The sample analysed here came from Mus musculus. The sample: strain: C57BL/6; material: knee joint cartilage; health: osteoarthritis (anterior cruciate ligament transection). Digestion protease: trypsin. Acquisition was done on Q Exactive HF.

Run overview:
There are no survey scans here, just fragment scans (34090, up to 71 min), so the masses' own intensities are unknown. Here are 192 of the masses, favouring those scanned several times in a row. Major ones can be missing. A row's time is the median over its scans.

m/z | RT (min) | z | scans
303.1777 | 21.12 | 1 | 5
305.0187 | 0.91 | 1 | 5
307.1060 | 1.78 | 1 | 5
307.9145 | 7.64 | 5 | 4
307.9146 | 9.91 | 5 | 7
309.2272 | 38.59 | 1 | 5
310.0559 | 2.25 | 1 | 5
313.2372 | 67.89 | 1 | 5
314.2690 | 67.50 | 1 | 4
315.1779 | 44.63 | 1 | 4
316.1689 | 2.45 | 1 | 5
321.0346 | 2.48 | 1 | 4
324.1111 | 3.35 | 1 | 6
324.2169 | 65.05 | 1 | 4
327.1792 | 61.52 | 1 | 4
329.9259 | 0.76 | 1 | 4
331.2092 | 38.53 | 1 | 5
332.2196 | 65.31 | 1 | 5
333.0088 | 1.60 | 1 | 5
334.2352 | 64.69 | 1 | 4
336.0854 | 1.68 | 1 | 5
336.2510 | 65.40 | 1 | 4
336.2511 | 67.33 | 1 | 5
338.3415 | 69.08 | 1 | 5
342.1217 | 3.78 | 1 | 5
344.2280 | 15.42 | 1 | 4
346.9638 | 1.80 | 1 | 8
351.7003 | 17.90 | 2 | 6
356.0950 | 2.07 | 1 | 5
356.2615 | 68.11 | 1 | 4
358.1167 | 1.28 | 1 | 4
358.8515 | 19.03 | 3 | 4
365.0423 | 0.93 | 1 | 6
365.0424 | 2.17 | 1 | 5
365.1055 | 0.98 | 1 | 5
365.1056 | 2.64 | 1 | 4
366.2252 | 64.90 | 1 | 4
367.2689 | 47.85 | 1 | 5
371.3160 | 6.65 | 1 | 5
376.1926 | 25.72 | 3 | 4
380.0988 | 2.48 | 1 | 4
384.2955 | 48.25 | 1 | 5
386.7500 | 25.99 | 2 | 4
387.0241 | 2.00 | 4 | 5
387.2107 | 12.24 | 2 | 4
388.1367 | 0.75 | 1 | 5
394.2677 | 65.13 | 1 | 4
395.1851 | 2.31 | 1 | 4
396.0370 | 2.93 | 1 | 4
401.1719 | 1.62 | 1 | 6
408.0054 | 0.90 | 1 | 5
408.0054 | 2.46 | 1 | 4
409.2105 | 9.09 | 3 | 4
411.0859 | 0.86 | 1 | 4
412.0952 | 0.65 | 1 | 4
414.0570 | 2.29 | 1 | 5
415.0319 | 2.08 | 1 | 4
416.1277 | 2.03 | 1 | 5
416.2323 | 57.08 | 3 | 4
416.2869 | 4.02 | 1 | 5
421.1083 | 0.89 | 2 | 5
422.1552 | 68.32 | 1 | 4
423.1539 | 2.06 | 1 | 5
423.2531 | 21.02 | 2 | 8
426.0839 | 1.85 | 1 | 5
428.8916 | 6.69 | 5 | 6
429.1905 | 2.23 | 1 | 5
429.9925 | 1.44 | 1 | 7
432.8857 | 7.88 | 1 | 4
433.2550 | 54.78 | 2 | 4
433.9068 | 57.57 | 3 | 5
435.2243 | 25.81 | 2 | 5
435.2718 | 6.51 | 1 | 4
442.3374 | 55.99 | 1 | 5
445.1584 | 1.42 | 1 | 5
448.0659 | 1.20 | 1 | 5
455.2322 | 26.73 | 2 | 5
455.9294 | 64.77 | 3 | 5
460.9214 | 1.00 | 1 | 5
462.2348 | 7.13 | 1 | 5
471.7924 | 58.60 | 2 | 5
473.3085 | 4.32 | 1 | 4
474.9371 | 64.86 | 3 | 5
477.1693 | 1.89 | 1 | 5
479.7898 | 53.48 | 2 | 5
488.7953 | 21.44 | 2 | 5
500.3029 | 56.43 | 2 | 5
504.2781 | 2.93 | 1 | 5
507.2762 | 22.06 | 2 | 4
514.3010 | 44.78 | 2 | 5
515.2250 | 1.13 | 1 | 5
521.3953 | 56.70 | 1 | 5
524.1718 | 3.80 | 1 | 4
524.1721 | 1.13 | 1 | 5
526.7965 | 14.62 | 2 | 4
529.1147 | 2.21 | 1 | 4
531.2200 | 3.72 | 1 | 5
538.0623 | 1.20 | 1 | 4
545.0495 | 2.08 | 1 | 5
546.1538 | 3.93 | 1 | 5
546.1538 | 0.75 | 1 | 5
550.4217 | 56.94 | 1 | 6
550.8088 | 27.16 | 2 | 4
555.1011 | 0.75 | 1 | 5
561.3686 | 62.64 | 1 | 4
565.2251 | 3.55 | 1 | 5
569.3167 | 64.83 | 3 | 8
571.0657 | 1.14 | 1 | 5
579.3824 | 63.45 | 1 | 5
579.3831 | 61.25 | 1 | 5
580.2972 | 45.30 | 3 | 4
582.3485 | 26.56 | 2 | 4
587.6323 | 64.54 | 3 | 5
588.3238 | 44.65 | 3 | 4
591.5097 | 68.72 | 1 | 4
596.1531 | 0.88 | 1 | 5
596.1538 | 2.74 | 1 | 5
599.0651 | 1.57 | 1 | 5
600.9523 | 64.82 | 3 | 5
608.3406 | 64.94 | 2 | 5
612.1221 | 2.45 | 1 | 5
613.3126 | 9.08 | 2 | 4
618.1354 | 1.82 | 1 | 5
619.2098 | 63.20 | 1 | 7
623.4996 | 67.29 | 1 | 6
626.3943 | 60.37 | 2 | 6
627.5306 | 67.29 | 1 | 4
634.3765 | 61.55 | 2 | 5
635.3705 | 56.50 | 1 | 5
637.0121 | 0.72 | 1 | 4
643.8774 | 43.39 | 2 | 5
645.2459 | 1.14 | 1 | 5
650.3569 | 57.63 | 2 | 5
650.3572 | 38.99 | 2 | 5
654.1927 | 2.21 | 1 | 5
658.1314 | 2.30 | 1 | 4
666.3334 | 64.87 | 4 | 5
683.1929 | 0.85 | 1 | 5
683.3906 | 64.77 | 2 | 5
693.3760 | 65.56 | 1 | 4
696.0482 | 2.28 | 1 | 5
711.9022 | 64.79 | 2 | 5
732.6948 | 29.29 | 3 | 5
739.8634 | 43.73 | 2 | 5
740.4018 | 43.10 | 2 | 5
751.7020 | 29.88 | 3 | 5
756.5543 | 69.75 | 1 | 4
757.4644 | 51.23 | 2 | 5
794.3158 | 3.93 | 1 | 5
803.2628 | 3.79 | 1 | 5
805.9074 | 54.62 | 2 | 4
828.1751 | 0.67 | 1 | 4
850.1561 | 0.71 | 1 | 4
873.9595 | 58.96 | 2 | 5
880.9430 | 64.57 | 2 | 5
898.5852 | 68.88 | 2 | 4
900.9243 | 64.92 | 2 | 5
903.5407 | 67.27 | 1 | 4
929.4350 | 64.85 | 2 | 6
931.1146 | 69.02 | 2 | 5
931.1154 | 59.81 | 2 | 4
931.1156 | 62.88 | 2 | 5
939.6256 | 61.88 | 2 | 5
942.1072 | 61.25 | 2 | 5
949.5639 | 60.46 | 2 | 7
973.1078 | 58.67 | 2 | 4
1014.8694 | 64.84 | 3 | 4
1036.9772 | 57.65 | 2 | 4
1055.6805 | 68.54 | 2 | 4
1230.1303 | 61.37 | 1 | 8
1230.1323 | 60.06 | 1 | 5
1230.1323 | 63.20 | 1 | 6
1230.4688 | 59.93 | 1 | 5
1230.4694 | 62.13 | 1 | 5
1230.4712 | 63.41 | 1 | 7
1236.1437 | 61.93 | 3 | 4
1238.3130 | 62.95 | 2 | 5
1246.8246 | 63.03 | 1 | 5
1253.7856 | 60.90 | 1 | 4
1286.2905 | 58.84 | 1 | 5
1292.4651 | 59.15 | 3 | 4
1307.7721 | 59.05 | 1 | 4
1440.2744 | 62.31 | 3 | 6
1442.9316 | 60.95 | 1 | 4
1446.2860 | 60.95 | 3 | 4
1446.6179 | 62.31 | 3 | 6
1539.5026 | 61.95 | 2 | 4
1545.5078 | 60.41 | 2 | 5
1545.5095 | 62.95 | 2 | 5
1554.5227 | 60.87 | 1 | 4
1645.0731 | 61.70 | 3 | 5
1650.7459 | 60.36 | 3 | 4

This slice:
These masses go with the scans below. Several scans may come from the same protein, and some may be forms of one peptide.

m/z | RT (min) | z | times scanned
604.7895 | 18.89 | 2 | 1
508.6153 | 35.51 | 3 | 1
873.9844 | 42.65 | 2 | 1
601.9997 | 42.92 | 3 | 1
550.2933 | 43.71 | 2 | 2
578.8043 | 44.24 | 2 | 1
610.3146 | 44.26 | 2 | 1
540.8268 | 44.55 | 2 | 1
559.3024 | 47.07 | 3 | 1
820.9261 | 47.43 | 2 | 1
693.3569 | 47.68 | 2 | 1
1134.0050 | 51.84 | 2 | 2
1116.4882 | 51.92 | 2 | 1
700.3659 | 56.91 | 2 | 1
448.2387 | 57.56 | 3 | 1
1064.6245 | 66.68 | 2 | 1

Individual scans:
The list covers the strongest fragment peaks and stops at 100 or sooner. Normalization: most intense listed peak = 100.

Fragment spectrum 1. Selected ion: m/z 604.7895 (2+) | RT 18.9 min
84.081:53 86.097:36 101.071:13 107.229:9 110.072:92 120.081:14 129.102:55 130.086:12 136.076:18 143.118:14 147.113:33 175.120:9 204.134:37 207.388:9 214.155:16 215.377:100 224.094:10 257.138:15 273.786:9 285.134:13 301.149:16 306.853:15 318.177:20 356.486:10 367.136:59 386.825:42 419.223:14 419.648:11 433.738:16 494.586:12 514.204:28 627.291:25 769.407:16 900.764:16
Assignment: [Carbamidomethyl]-GDHFLYTNGK
Est. probability: 45%
Competing matches: GDH[Carbamidomethyl]FLYTNGK (prob. 25%)
These differ only in where the modification sits.
Ion assignments (best match): 84.081: immonium K-NH3, 86.097: immonium L/I, 110.072: immonium H, 120.081: immonium F, 129.102: y1-H2O, 130.086: y1-NH3, 136.076: immonium Y, 147.113: y1, 204.134: y2, 257.138: HF-CO internal, 285.134: HF internal, 301.149: y3-NH3, 318.177: y3, 367.136: b3, 419.223: y4, 514.204: b4, 627.291: b5

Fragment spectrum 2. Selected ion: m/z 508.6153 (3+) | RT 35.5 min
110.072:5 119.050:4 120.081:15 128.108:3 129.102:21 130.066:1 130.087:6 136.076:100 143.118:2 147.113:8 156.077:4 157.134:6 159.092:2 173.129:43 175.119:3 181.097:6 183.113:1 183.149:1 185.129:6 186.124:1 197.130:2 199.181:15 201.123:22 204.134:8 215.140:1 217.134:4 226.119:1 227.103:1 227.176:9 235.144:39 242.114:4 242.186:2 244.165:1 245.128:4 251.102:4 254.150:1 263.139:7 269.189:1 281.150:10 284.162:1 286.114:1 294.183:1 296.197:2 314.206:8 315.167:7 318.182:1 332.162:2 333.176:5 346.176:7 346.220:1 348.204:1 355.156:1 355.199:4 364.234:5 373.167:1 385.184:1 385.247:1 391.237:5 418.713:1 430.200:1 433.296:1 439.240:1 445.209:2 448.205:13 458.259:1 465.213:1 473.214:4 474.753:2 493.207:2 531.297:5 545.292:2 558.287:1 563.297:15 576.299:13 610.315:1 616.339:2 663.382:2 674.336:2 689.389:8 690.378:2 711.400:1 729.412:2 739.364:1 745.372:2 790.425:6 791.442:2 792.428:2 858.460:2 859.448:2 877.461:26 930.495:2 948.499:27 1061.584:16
Assignment: VYSILASTLKDEGK
Est. probability: 99%
Ion assignments: 129.102: y1-H2O, 130.087: y1-NH3, 136.076: immonium Y, 147.113: y1, 157.134: LA-CO internal, 173.129: SI-CO internal, 183.113: SI-H2O internal, 185.129: LA internal, 186.124: y2-H2O, 197.130: TL-H2O internal, 199.181: IL-CO internal, 201.123: SI internal, 204.134: y2, 215.140: TL internal, 227.176: IL internal, 235.144: a2, 242.186: LK internal, 245.128: b2-H2O, 251.102: YS internal, 263.139: b2, 296.197: SIL-H2O internal, 314.206: SIL internal, 315.167: y3-H2O, 332.162: b3-H2O, 333.176: y3, 385.247: SILA internal, 448.205: y4, 458.259: TLKD internal, 474.753: y9²⁺, 531.297: y10²⁺, 558.287: y5-H2O, 576.299: y5, 689.389: y6, 790.425: y7, 859.448: y8-H2O, 877.461: y8, 930.495: y9-H2O, 948.499: y9, 1061.584: y10

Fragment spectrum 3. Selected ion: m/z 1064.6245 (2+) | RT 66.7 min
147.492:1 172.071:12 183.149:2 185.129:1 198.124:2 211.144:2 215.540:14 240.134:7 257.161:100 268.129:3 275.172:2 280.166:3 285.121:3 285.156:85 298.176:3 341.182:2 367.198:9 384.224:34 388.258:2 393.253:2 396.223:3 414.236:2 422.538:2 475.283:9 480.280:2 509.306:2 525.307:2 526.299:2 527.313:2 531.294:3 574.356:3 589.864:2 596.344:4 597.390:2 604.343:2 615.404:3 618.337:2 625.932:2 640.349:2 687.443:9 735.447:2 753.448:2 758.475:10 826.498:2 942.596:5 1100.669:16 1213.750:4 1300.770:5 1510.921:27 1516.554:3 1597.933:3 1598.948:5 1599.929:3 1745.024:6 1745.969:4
Assignment: [Carbamidomethyl]-NIVFSPLSISAALALVSLGAK
Est. probability: 85%
Ion assignments: 172.071: b1, 183.149: PL-CO internal, 185.129: AL internal, 211.144: PL internal, 257.161: a2, 268.129: b2-NH3, 275.172: y3, 280.166: SPL-H2O internal, 285.156: b2, 298.176: SPL internal, 367.198: b3-NH3, 384.224: b3, 388.258: y4, 475.283: y5, 531.294: b4, 574.356: y6, 687.443: y7, 758.475: y8, 942.596: y10, 1100.669: y12, 1213.750: y13, 1510.921: y16, 1745.024: y18

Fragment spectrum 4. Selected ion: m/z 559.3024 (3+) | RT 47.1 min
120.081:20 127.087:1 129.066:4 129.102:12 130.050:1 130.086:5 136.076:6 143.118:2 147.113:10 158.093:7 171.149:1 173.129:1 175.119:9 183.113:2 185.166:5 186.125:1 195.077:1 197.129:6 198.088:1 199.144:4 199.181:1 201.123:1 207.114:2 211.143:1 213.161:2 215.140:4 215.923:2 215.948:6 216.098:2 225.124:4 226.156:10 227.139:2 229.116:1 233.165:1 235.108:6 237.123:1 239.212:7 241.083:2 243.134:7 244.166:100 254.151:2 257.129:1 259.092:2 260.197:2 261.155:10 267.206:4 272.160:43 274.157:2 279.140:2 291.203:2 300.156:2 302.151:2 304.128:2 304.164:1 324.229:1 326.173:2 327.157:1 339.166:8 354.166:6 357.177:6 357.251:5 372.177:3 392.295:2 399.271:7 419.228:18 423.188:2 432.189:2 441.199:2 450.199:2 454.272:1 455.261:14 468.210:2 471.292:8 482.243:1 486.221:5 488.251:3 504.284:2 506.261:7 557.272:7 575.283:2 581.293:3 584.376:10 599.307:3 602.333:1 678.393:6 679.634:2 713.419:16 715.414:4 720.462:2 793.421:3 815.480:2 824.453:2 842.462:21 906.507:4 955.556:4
Assignment: [Carbamidomethyl]-TLFSSQIEELNLPK
Est. probability: 65%
Ion assignments: 120.081: immonium F, 129.102: y1-H2O, 130.086: y1-NH3, 147.113: y1, 198.088: SQ-H2O internal, 207.114: FS-CO internal, 211.143: LP internal, 215.140: IE-CO internal, 216.098: SQ internal, 225.124: IE-H2O internal, 226.156: y2-H2O, 227.139: y2-NH3, 235.108: FS internal, 241.083: EE-H2O internal, 243.134: IE internal, 244.166: y2, 254.151: b2-H2O, 259.092: EE internal, 272.160: b2, 339.166: ELN-H2O internal, 354.166: IEE-H2O internal, 357.177: ELN internal, 357.251: y3, 372.177: IEE internal, 419.228: b3, 450.199: FSSQ internal, 471.292: y4, 486.221: EELN internal, 488.251: b4-H2O, 506.261: b4, 575.283: b5-H2O, 584.376: y5, 713.419: y6, 824.453: y7-H2O, 842.462: y7

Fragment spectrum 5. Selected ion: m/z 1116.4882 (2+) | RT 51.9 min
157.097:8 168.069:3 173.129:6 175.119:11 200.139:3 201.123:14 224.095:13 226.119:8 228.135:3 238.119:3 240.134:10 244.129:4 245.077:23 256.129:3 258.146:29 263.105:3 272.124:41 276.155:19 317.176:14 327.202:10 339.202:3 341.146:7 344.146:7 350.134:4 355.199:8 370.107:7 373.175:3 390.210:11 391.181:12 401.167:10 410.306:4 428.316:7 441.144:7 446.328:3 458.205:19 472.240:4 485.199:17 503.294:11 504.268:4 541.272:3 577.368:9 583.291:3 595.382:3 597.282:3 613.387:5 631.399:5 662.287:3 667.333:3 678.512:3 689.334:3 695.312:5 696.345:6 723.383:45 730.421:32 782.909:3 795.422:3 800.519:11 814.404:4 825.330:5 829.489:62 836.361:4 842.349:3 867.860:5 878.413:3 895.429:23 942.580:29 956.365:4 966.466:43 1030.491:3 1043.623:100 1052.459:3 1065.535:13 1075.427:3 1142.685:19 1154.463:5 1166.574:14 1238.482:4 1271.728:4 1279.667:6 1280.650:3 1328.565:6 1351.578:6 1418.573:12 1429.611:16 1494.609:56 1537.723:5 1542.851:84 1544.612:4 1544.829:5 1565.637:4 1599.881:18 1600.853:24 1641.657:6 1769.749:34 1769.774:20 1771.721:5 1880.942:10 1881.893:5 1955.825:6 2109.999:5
Assignment: ISFDPQDTFESEFYLDEK + a sodium ion in place of a proton (+21.982 Da) (site open)
Est. probability: 40%
Ion assignments: 173.129: a2, 201.123: b2, 258.146: y2-H2O, 276.155: y2, 373.175: y3-H2O, 391.181: y3, 504.268: y4, 667.333: y5, 814.404: y6, 1328.565: y10, 1418.573: b12, 1429.611: y11, 1565.637: b13, 1769.749: y14

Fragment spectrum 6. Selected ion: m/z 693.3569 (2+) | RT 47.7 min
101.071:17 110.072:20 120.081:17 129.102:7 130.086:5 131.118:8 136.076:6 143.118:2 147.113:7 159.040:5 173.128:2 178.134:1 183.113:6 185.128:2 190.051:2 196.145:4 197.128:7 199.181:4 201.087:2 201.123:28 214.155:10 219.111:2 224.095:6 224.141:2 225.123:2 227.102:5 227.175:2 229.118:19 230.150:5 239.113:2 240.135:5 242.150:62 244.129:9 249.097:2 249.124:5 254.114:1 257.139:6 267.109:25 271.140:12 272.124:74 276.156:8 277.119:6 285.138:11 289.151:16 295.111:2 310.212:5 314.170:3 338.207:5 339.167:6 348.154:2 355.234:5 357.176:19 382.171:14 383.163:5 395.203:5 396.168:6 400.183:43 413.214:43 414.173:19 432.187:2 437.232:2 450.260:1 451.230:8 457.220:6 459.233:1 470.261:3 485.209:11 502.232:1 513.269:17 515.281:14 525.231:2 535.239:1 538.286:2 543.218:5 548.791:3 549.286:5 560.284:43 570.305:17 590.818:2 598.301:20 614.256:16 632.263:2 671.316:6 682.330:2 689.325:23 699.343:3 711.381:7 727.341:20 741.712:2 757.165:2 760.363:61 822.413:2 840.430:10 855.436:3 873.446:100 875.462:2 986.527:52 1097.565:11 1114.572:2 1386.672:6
Assignment: [Carbamyl]-DLQILAEFHEK
Est. probability: 85%
Ion assignments: 101.071: immonium Q, 110.072: immonium H, 120.081: immonium F, 129.102: y1-H2O, 130.086: y1-NH3, 147.113: y1, 159.040: b1, 185.128: LA internal, 199.181: IL-CO internal, 201.087: AE internal, 214.155: LQ-CO internal, 227.175: IL internal, 239.113: HE-CO internal, 242.150: LQ internal, 244.129: a2, 249.097: HE-H2O internal, 249.124: EF-CO internal, 254.114: b2-H2O, 267.109: HE internal, 272.124: b2, 276.156: y2, 277.119: EF internal, 314.170: LAE internal, 348.154: AEF internal, 355.234: LQI internal, 382.171: b3-H2O, 395.203: y3-H2O, 400.183: b3, 413.214: y3, 437.232: y7²⁺, 513.269: b4, 543.218: EFHE internal, 548.791: y9-H2O²⁺, 549.286: y9-NH3²⁺, 560.284: y4, 671.316: y5-H2O, 689.325: y5, 760.363: y6, 855.436: y7-H2O, 873.446: y7, 986.527: y8, 1097.565: y9-NH3

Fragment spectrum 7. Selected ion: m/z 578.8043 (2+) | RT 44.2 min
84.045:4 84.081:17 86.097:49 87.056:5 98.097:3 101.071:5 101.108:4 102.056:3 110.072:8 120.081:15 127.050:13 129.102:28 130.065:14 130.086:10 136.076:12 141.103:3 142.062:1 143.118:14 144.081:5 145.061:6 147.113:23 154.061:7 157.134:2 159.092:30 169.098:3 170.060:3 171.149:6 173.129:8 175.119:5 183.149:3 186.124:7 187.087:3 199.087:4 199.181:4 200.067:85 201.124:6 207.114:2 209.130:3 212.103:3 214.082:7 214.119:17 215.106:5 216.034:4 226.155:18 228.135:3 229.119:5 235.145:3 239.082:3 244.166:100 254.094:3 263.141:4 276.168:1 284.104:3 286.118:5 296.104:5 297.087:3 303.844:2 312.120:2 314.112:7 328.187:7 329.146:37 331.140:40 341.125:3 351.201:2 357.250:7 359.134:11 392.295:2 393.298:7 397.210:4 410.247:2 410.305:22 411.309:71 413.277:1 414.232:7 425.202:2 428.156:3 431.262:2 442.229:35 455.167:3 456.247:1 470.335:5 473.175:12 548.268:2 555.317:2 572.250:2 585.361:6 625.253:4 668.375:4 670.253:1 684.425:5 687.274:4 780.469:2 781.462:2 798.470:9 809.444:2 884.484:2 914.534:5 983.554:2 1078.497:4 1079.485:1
Assignment: [Carbamidomethyl]-DWNVDLIPK
Est. probability: 70%
Ion assignments: 84.081: immonium K-NH3, 86.097: immonium L/I, 87.056: immonium N, 101.108: immonium K, 129.102: y1-H2O, 130.086: y1-NH3, 145.061: a1, 147.113: y1, 159.092: immonium W, 226.155: y2-H2O, 244.166: y2, 328.187: VDL internal, 329.146: NVD internal, 331.140: a2, 341.125: b2-H2O, 357.250: y3, 359.134: b2, 442.229: NVDL internal, 455.167: b3-H2O, 470.335: y4, 473.175: b3, 572.250: b4, 585.361: y5, 670.253: b5-NH3, 684.425: y6, 687.274: b5, 780.469: y7-H2O, 798.470: y7

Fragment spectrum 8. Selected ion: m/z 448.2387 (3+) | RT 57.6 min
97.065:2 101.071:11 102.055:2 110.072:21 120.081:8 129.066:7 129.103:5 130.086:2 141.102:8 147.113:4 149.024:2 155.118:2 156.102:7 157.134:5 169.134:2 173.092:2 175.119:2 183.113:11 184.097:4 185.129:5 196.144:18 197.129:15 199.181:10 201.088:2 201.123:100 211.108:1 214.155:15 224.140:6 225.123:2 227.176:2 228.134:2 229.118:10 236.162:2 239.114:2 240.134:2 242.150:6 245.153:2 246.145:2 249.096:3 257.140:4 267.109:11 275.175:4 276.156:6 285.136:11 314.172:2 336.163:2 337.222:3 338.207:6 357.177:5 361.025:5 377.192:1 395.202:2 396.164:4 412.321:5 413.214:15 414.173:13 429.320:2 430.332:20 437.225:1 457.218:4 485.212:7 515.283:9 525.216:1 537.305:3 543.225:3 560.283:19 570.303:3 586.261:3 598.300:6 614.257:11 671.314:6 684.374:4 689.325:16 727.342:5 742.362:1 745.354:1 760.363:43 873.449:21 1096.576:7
Relative to scan 6, the neutral mass is about 43.00 Da lighter. Recurring here: that scan's y1, y2, y3, y4, y5, y6, y7 and y7²⁺. Moved by the same mass: that scan's b2 to 229.118, b3 to 357.177.
Assignment: DLQILAEFHEK
Est. probability: 99%
Ion assignments: 101.071: immonium Q, 102.055: immonium E, 110.072: immonium H, 120.081: immonium F, 129.103: y1-H2O, 130.086: y1-NH3, 147.113: y1, 157.134: LA-CO internal, 173.092: AE-CO internal, 185.129: LA internal, 199.181: IL-CO internal, 201.088: AE internal, 201.123: a2, 211.108: b2-H2O, 214.155: LQ-CO internal, 227.176: IL internal, 229.118: b2, 239.114: HE-CO internal, 242.150: LQ internal, 249.096: HE-H2O internal, 257.140: FH-CO internal, 267.109: HE internal, 276.156: y2, 285.136: FH internal, 314.172: LAE internal, 336.163: y5-H2O²⁺, 357.177: b3, 395.202: y3-H2O, 413.214: y3, 437.225: y7²⁺, 485.212: AEFH internal, 560.283: y4, 671.314: y5-H2O, 689.325: y5, 760.363: y6, 873.449: y7, 1096.576: y9-H2O

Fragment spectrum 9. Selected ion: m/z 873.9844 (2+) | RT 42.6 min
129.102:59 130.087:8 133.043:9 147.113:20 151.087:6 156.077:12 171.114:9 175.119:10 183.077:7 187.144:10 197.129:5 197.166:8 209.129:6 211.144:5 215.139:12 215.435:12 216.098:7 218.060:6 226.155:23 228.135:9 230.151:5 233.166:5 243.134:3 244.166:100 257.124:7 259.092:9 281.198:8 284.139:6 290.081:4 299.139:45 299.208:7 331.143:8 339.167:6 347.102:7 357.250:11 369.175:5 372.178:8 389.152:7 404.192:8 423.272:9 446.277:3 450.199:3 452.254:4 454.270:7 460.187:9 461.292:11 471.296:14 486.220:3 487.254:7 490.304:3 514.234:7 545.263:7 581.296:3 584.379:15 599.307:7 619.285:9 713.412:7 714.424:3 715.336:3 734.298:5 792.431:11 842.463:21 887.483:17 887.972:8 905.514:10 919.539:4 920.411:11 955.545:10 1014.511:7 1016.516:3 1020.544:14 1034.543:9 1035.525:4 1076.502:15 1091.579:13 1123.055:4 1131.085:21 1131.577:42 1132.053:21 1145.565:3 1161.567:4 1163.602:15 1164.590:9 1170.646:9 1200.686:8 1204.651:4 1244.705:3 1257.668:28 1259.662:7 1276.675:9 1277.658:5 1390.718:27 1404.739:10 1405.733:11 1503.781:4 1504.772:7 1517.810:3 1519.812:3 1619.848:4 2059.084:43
Assignment: KTLFSSQIEELNLPK
Est. probability: 99%
Ion assignments: 129.102: y1-H2O, 130.087: y1-NH3, 147.113: y1, 226.155: y2-H2O, 230.151: b2, 244.166: y2, 357.250: y3, 372.178: IEE internal, 450.199: FSSQ internal, 454.270: y4-NH3, 471.296: y4, 486.220: EELN internal, 490.304: b4, 584.379: y5, 713.412: y6, 792.431: b7, 842.463: y7, 887.483: b8-H2O, 905.514: b8, 955.545: y8, 1034.543: b9, 1145.565: b10-H2O, 1163.602: b10, 1170.646: y10, 1257.668: y11, 1259.662: b11-NH3, 1276.675: b11, 1390.718: b12, 1404.739: y12, 1405.733: y12 isotope, 1503.781: b13, 1517.810: y13

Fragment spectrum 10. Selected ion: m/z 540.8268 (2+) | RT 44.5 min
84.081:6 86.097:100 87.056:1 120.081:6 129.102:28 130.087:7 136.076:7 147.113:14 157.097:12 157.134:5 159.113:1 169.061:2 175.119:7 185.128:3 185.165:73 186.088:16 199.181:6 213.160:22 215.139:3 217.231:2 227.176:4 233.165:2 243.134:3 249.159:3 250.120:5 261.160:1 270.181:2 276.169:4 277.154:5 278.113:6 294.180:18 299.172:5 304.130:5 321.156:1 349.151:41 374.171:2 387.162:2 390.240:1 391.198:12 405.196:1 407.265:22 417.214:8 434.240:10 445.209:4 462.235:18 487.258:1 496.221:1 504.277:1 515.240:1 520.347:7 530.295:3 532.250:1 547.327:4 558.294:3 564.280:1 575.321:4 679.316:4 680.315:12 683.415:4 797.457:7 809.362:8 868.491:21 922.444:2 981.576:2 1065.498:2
Assignment: VLANYILFK
Est. probability: 99%
Ion assignments: 84.081: immonium K-NH3, 86.097: immonium L/I, 87.056: immonium N, 120.081: immonium F, 129.102: y1-H2O, 130.087: y1-NH3, 136.076: immonium Y, 147.113: y1, 157.134: LA-CO internal, 185.128: LA internal, 185.165: a2, 186.088: AN internal, 199.181: IL-CO internal, 213.160: b2, 227.176: IL internal, 233.165: LF-CO internal, 250.120: NY-CO internal, 261.160: LF internal, 276.169: y2-H2O, 277.154: y2-NH3, 278.113: NY internal, 294.180: y2, 299.172: LAN internal, 349.151: ANY internal, 390.240: y3-NH3, 391.198: NYI internal, 407.265: y3, 462.235: LANY internal, 520.347: y4, 683.415: y5, 797.457: y6, 868.491: y7, 981.576: y8

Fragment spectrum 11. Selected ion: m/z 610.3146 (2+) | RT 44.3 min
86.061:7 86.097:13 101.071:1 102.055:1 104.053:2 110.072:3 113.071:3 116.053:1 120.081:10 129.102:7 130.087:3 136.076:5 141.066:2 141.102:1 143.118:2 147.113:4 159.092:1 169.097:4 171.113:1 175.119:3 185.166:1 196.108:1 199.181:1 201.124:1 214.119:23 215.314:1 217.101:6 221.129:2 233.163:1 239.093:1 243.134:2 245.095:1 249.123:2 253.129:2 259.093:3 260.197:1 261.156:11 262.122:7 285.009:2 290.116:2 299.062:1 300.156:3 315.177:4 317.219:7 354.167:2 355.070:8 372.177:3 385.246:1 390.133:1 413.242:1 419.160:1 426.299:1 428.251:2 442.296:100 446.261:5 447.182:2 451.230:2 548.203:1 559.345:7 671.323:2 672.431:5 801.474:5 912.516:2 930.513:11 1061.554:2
Assignment: [Carbamidomethyl]-TMEEILEGLK
Est. probability: 85%
Ion assignments: 86.097: immonium L/I, 102.055: immonium E, 104.053: immonium M, 129.102: y1-H2O, 130.087: y1-NH3, 147.113: y1, 260.197: y2, 262.122: a2, 290.116: b2, 300.156: LEG internal, 317.219: y3, 354.167: EEI-H2O internal, 372.177: EEI internal, 390.133: MEE internal, 413.242: ILEG internal, 419.160: b3, 428.251: y4-H2O, 446.261: y4, 548.203: b4, 559.345: y5, 672.431: y6, 801.474: y7, 930.513: y8, 1061.554: y9

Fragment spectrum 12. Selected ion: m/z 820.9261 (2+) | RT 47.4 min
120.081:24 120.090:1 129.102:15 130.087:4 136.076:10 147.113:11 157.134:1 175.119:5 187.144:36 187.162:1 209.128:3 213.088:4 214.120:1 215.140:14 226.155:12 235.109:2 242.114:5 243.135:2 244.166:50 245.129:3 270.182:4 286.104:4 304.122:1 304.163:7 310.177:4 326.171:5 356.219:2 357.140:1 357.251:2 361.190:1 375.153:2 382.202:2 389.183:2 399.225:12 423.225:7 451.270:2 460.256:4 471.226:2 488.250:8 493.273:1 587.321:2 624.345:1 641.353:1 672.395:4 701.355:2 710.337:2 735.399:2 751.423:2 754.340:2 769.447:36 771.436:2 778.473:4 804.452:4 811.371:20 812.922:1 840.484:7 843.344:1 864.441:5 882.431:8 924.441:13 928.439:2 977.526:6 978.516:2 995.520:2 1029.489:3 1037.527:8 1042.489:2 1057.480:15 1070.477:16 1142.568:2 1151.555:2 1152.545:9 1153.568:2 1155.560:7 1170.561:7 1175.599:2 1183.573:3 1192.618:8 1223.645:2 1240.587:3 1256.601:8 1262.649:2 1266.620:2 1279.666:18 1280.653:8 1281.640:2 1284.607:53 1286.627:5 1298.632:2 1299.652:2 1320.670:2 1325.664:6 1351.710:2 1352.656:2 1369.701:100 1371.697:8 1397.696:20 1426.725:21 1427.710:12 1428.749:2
Compared with scan 9, the neutral mass is about 106.12 Da lighter. Recurring here: that scan's y1, y2 and y3. Shifted by that mass: that scan's b10 to 1057.480 (b9 here), b11 to 1170.561 (b10 here), b12 to 1284.607 (b11 here).
Assignment: TLFSSQIEELNLPK plus a sodium ion in place of a proton (+21.982 Da), site not determined
Est. probability: 90%
Ion assignments: 120.081: immonium F, 129.102: y1-H2O, 130.087: y1-NH3, 147.113: y1, 187.144: a2, 215.140: b2, 226.155: y2-H2O, 244.166: y2, 357.251: y3, 735.399: y6, 864.441: y7, 977.526: y8, 1029.489: a9, 1057.480: b9, 1142.568: a10, 1152.545: b10-H2O, 1170.561: b10, 1175.599: y10-NH3, 1192.618: y10, 1279.666: y11, 1284.607: b11, 1369.701: a12, 1397.696: b12, 1426.725: y12

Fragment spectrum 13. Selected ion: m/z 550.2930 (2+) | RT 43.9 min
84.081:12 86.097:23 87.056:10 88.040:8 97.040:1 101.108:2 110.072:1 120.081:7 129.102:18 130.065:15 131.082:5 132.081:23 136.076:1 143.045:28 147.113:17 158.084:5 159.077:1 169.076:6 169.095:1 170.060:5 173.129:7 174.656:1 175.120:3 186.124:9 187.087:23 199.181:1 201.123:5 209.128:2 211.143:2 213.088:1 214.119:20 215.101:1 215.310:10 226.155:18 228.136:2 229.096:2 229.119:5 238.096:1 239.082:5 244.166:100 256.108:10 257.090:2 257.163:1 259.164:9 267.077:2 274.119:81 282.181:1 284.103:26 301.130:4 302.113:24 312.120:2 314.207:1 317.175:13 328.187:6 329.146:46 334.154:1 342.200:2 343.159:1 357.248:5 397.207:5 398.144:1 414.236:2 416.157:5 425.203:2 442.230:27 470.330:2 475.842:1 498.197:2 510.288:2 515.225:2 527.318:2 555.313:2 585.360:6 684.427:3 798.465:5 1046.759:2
Assignment: DWNVDLIPK
Est. probability: 99%
Ion assignments: 84.081: immonium K-NH3, 86.097: immonium L/I, 87.056: immonium N, 88.040: a1, 101.108: immonium K, 129.102: y1-H2O, 147.113: y1, 186.124: NV-CO internal, 201.123: DL-CO internal, 211.143: IP internal, 214.119: NV internal, 215.101: VD internal, 226.155: y2-H2O, 229.119: DL internal, 244.166: y2, 274.119: a2, 284.103: b2-H2O, 301.130: WN internal, 302.113: b2, 328.187: VDL internal, 329.146: NVD internal, 342.200: DLI internal, 357.248: y3, 398.144: b3-H2O, 416.157: b3, 442.230: NVDL internal, 470.330: y4, 498.197: b4-NH3, 515.225: b4, 585.360: y5, 684.427: y6, 798.465: y7

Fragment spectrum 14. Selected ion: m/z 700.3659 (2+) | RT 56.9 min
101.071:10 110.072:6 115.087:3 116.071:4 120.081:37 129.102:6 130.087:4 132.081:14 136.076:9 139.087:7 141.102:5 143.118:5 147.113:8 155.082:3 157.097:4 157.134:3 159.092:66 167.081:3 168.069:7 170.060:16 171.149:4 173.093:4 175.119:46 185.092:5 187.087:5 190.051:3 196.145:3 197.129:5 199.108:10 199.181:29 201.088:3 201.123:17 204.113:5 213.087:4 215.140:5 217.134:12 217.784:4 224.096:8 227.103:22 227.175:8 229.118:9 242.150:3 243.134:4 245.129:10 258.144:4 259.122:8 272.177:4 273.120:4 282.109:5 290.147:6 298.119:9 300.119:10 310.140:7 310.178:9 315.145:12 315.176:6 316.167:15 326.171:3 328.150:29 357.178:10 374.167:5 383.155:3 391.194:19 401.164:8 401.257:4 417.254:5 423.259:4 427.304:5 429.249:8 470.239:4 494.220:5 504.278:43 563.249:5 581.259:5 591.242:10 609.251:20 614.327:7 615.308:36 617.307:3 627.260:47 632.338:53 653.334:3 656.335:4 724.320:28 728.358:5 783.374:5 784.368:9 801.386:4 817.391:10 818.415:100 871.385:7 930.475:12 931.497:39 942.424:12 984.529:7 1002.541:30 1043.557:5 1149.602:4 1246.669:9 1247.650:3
Assignment: DLQILAEFH[Carbamidomethyl]EK
Est. probability: 35%
Ion assignments: 101.071: immonium Q, 110.072: immonium H, 120.081: immonium F, 129.102: y1-H2O, 130.087: y1-NH3, 147.113: y1, 201.123: a2, 229.118: b2, 258.144: y2-H2O, 357.178: b3, 470.239: y3, 617.307: y4, 817.391: y6, 1043.557: y8

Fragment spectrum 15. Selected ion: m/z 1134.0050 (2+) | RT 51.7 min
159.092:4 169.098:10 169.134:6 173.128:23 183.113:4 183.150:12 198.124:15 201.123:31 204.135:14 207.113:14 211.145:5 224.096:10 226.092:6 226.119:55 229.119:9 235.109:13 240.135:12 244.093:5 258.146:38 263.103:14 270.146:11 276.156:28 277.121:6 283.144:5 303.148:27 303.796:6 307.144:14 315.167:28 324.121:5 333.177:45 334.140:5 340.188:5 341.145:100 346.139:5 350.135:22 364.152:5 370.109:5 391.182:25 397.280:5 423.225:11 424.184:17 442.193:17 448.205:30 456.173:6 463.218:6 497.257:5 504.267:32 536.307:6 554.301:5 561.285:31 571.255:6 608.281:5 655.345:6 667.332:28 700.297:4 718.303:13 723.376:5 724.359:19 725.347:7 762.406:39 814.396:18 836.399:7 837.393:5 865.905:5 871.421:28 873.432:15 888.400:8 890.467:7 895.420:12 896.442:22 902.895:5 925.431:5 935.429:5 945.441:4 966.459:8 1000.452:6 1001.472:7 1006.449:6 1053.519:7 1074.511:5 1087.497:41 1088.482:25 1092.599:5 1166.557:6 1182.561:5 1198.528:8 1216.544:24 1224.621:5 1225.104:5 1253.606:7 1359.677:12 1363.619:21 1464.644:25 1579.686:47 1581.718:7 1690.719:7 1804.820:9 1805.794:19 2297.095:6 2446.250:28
Assignment: ISFDPQDTFESEFYLDEK[Carbamidomethyl]
Est. probability: 35%
Competing matches: ISFDPQDTFESEFYLDE[Carbamidomethyl]K (prob. 15%); ISFDPQDTFESE[Carbamidomethyl]FYLDEK (prob. 15%); ISFDPQDTFESEFYLD[Carbamidomethyl]EK (prob. 5%)
These differ only in where the modification sits.
Ion assignments (best match): 173.128: a2, 183.113: b2-H2O, 201.123: b2, 204.135: y1, 315.167: y2-H2O, 333.177: y2, 341.145: DPQ internal, 346.139: DTF-H2O internal, 350.135: SFD internal, 364.152: DTF internal, 442.193: PQDT internal, 448.205: y3, 456.173: DPQD internal, 463.218: b4, 561.285: y4, 718.303: PQDTFE internal, 724.359: y5, 871.421: y6, 902.895: y14²⁺, 1000.452: y7, 1087.497: y8, 1198.528: y9-H2O, 1216.544: y9, 1363.619: y10, 1464.644: y11, 1579.686: y12, 1690.719: y13-NH3, 1804.820: y14

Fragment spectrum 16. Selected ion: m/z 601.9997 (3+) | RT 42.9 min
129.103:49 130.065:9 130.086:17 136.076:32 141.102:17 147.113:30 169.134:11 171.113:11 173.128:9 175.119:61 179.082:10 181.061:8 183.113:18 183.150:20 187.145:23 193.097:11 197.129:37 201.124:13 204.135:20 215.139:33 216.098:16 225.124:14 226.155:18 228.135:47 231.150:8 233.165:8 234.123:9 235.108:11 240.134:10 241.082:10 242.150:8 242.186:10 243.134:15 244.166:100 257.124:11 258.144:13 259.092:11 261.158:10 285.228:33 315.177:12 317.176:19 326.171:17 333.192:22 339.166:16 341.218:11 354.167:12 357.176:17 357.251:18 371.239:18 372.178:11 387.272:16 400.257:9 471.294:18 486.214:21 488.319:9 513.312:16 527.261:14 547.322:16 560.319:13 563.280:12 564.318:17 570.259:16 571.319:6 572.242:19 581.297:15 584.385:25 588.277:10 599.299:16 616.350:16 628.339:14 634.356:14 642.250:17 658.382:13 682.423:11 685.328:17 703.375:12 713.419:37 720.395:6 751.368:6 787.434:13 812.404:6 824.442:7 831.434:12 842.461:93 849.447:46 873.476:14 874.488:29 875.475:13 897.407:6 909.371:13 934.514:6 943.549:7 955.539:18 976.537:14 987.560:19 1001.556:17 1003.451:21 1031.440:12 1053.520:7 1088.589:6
Against scan 9, this peptide measures about 57.02 Da heavier. Recurring here: that scan's y1, y2, y3, y4, y5, y6, y7 and y8. Shifted by that mass: that scan's b4 to 547.322, b7 to 849.447.
Assignment: [Carbamidomethyl]-KTLFSSQIEELNLPK
Est. probability: 55%
Ion assignments: 129.103: y1-H2O, 130.086: y1-NH3, 147.113: y1, 226.155: y2-H2O, 244.166: y2, 339.166: ELN-H2O internal, 341.218: LNL internal, 354.167: IEE-H2O internal, 357.176: ELN internal, 357.251: y3, 372.178: IEE internal, 400.257: b3, 471.294: y4, 547.322: b4, 584.385: y5, 616.350: b5-H2O, 634.356: b5, 703.375: b6-H2O, 713.419: y6, 824.442: y7-H2O, 831.434: b7-H2O, 842.461: y7, 849.447: b7, 955.539: y8

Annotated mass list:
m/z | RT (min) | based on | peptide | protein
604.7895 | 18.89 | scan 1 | [Carbamidomethyl]-GDHFLYTNGK (only a guess) | Wdr1, if the peptide is right
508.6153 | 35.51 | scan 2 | VYSILASTLKDEGK | Wdr1
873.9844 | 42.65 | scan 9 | KTLFSSQIEELNLPK | Serpina3k
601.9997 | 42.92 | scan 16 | [Carbamidomethyl]-KTLFSSQIEELNLPK (uncertain) | Serpina3k, if the peptide is right
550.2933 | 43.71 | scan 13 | DWNVDLIPK | Gdi2 (or a close relative)
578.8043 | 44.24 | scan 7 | [Carbamidomethyl]-DWNVDLIPK (uncertain) | Gdi2 (or a close relative), if the peptide is right
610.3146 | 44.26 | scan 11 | [Carbamidomethyl]-TMEEILEGLK | Serpina3k
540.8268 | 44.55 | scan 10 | VLANYILFK | Serpina1e
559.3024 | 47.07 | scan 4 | [Carbamidomethyl]-TLFSSQIEELNLPK (uncertain) | Serpina3k, if the peptide is right
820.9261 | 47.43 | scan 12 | TLFSSQIEELNLPK, carrying a sodium ion in place of a proton (+21.982 Da) at an undetermined site | Serpina3k
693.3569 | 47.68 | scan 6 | [Carbamyl]-DLQILAEFHEK | Serpina3k (or a close relative)
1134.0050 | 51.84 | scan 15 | ISFDPQDTFESEFYLDEK[Carbamidomethyl] (only a guess) | Serpina3k (or a close relative), if the peptide is right
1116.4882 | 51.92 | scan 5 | ISFDPQDTFESEFYLDEK, carrying a sodium ion in place of a proton (+21.982 Da) at an undetermined site (only a guess) | Serpina3k (or a close relative), if the peptide is right
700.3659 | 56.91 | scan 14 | DLQILAEFH[Carbamidomethyl]EK (only a guess) | Serpina3k (or a close relative), if the peptide is right
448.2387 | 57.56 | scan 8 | DLQILAEFHEK | Serpina3k (or a close relative)
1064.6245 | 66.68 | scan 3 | [Carbamidomethyl]-NIVFSPLSISAALALVSLGAK | Serpina3k (or a close relative)

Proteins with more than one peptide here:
- Scans 3, 6, 8, 9, 11 and 12: 5 peptides of Serine (or cysteine) peptidase inhibitor, clade A, member 3K (Serpina3k, A0A0R4J0I1). These scans cover residues 71-91, 94-103, 145-155 and 300-314 of its 418 residues. 2 of the peptides could also come from a close relative. Scans 4, 5, 14, 15 and 16 may belong here too.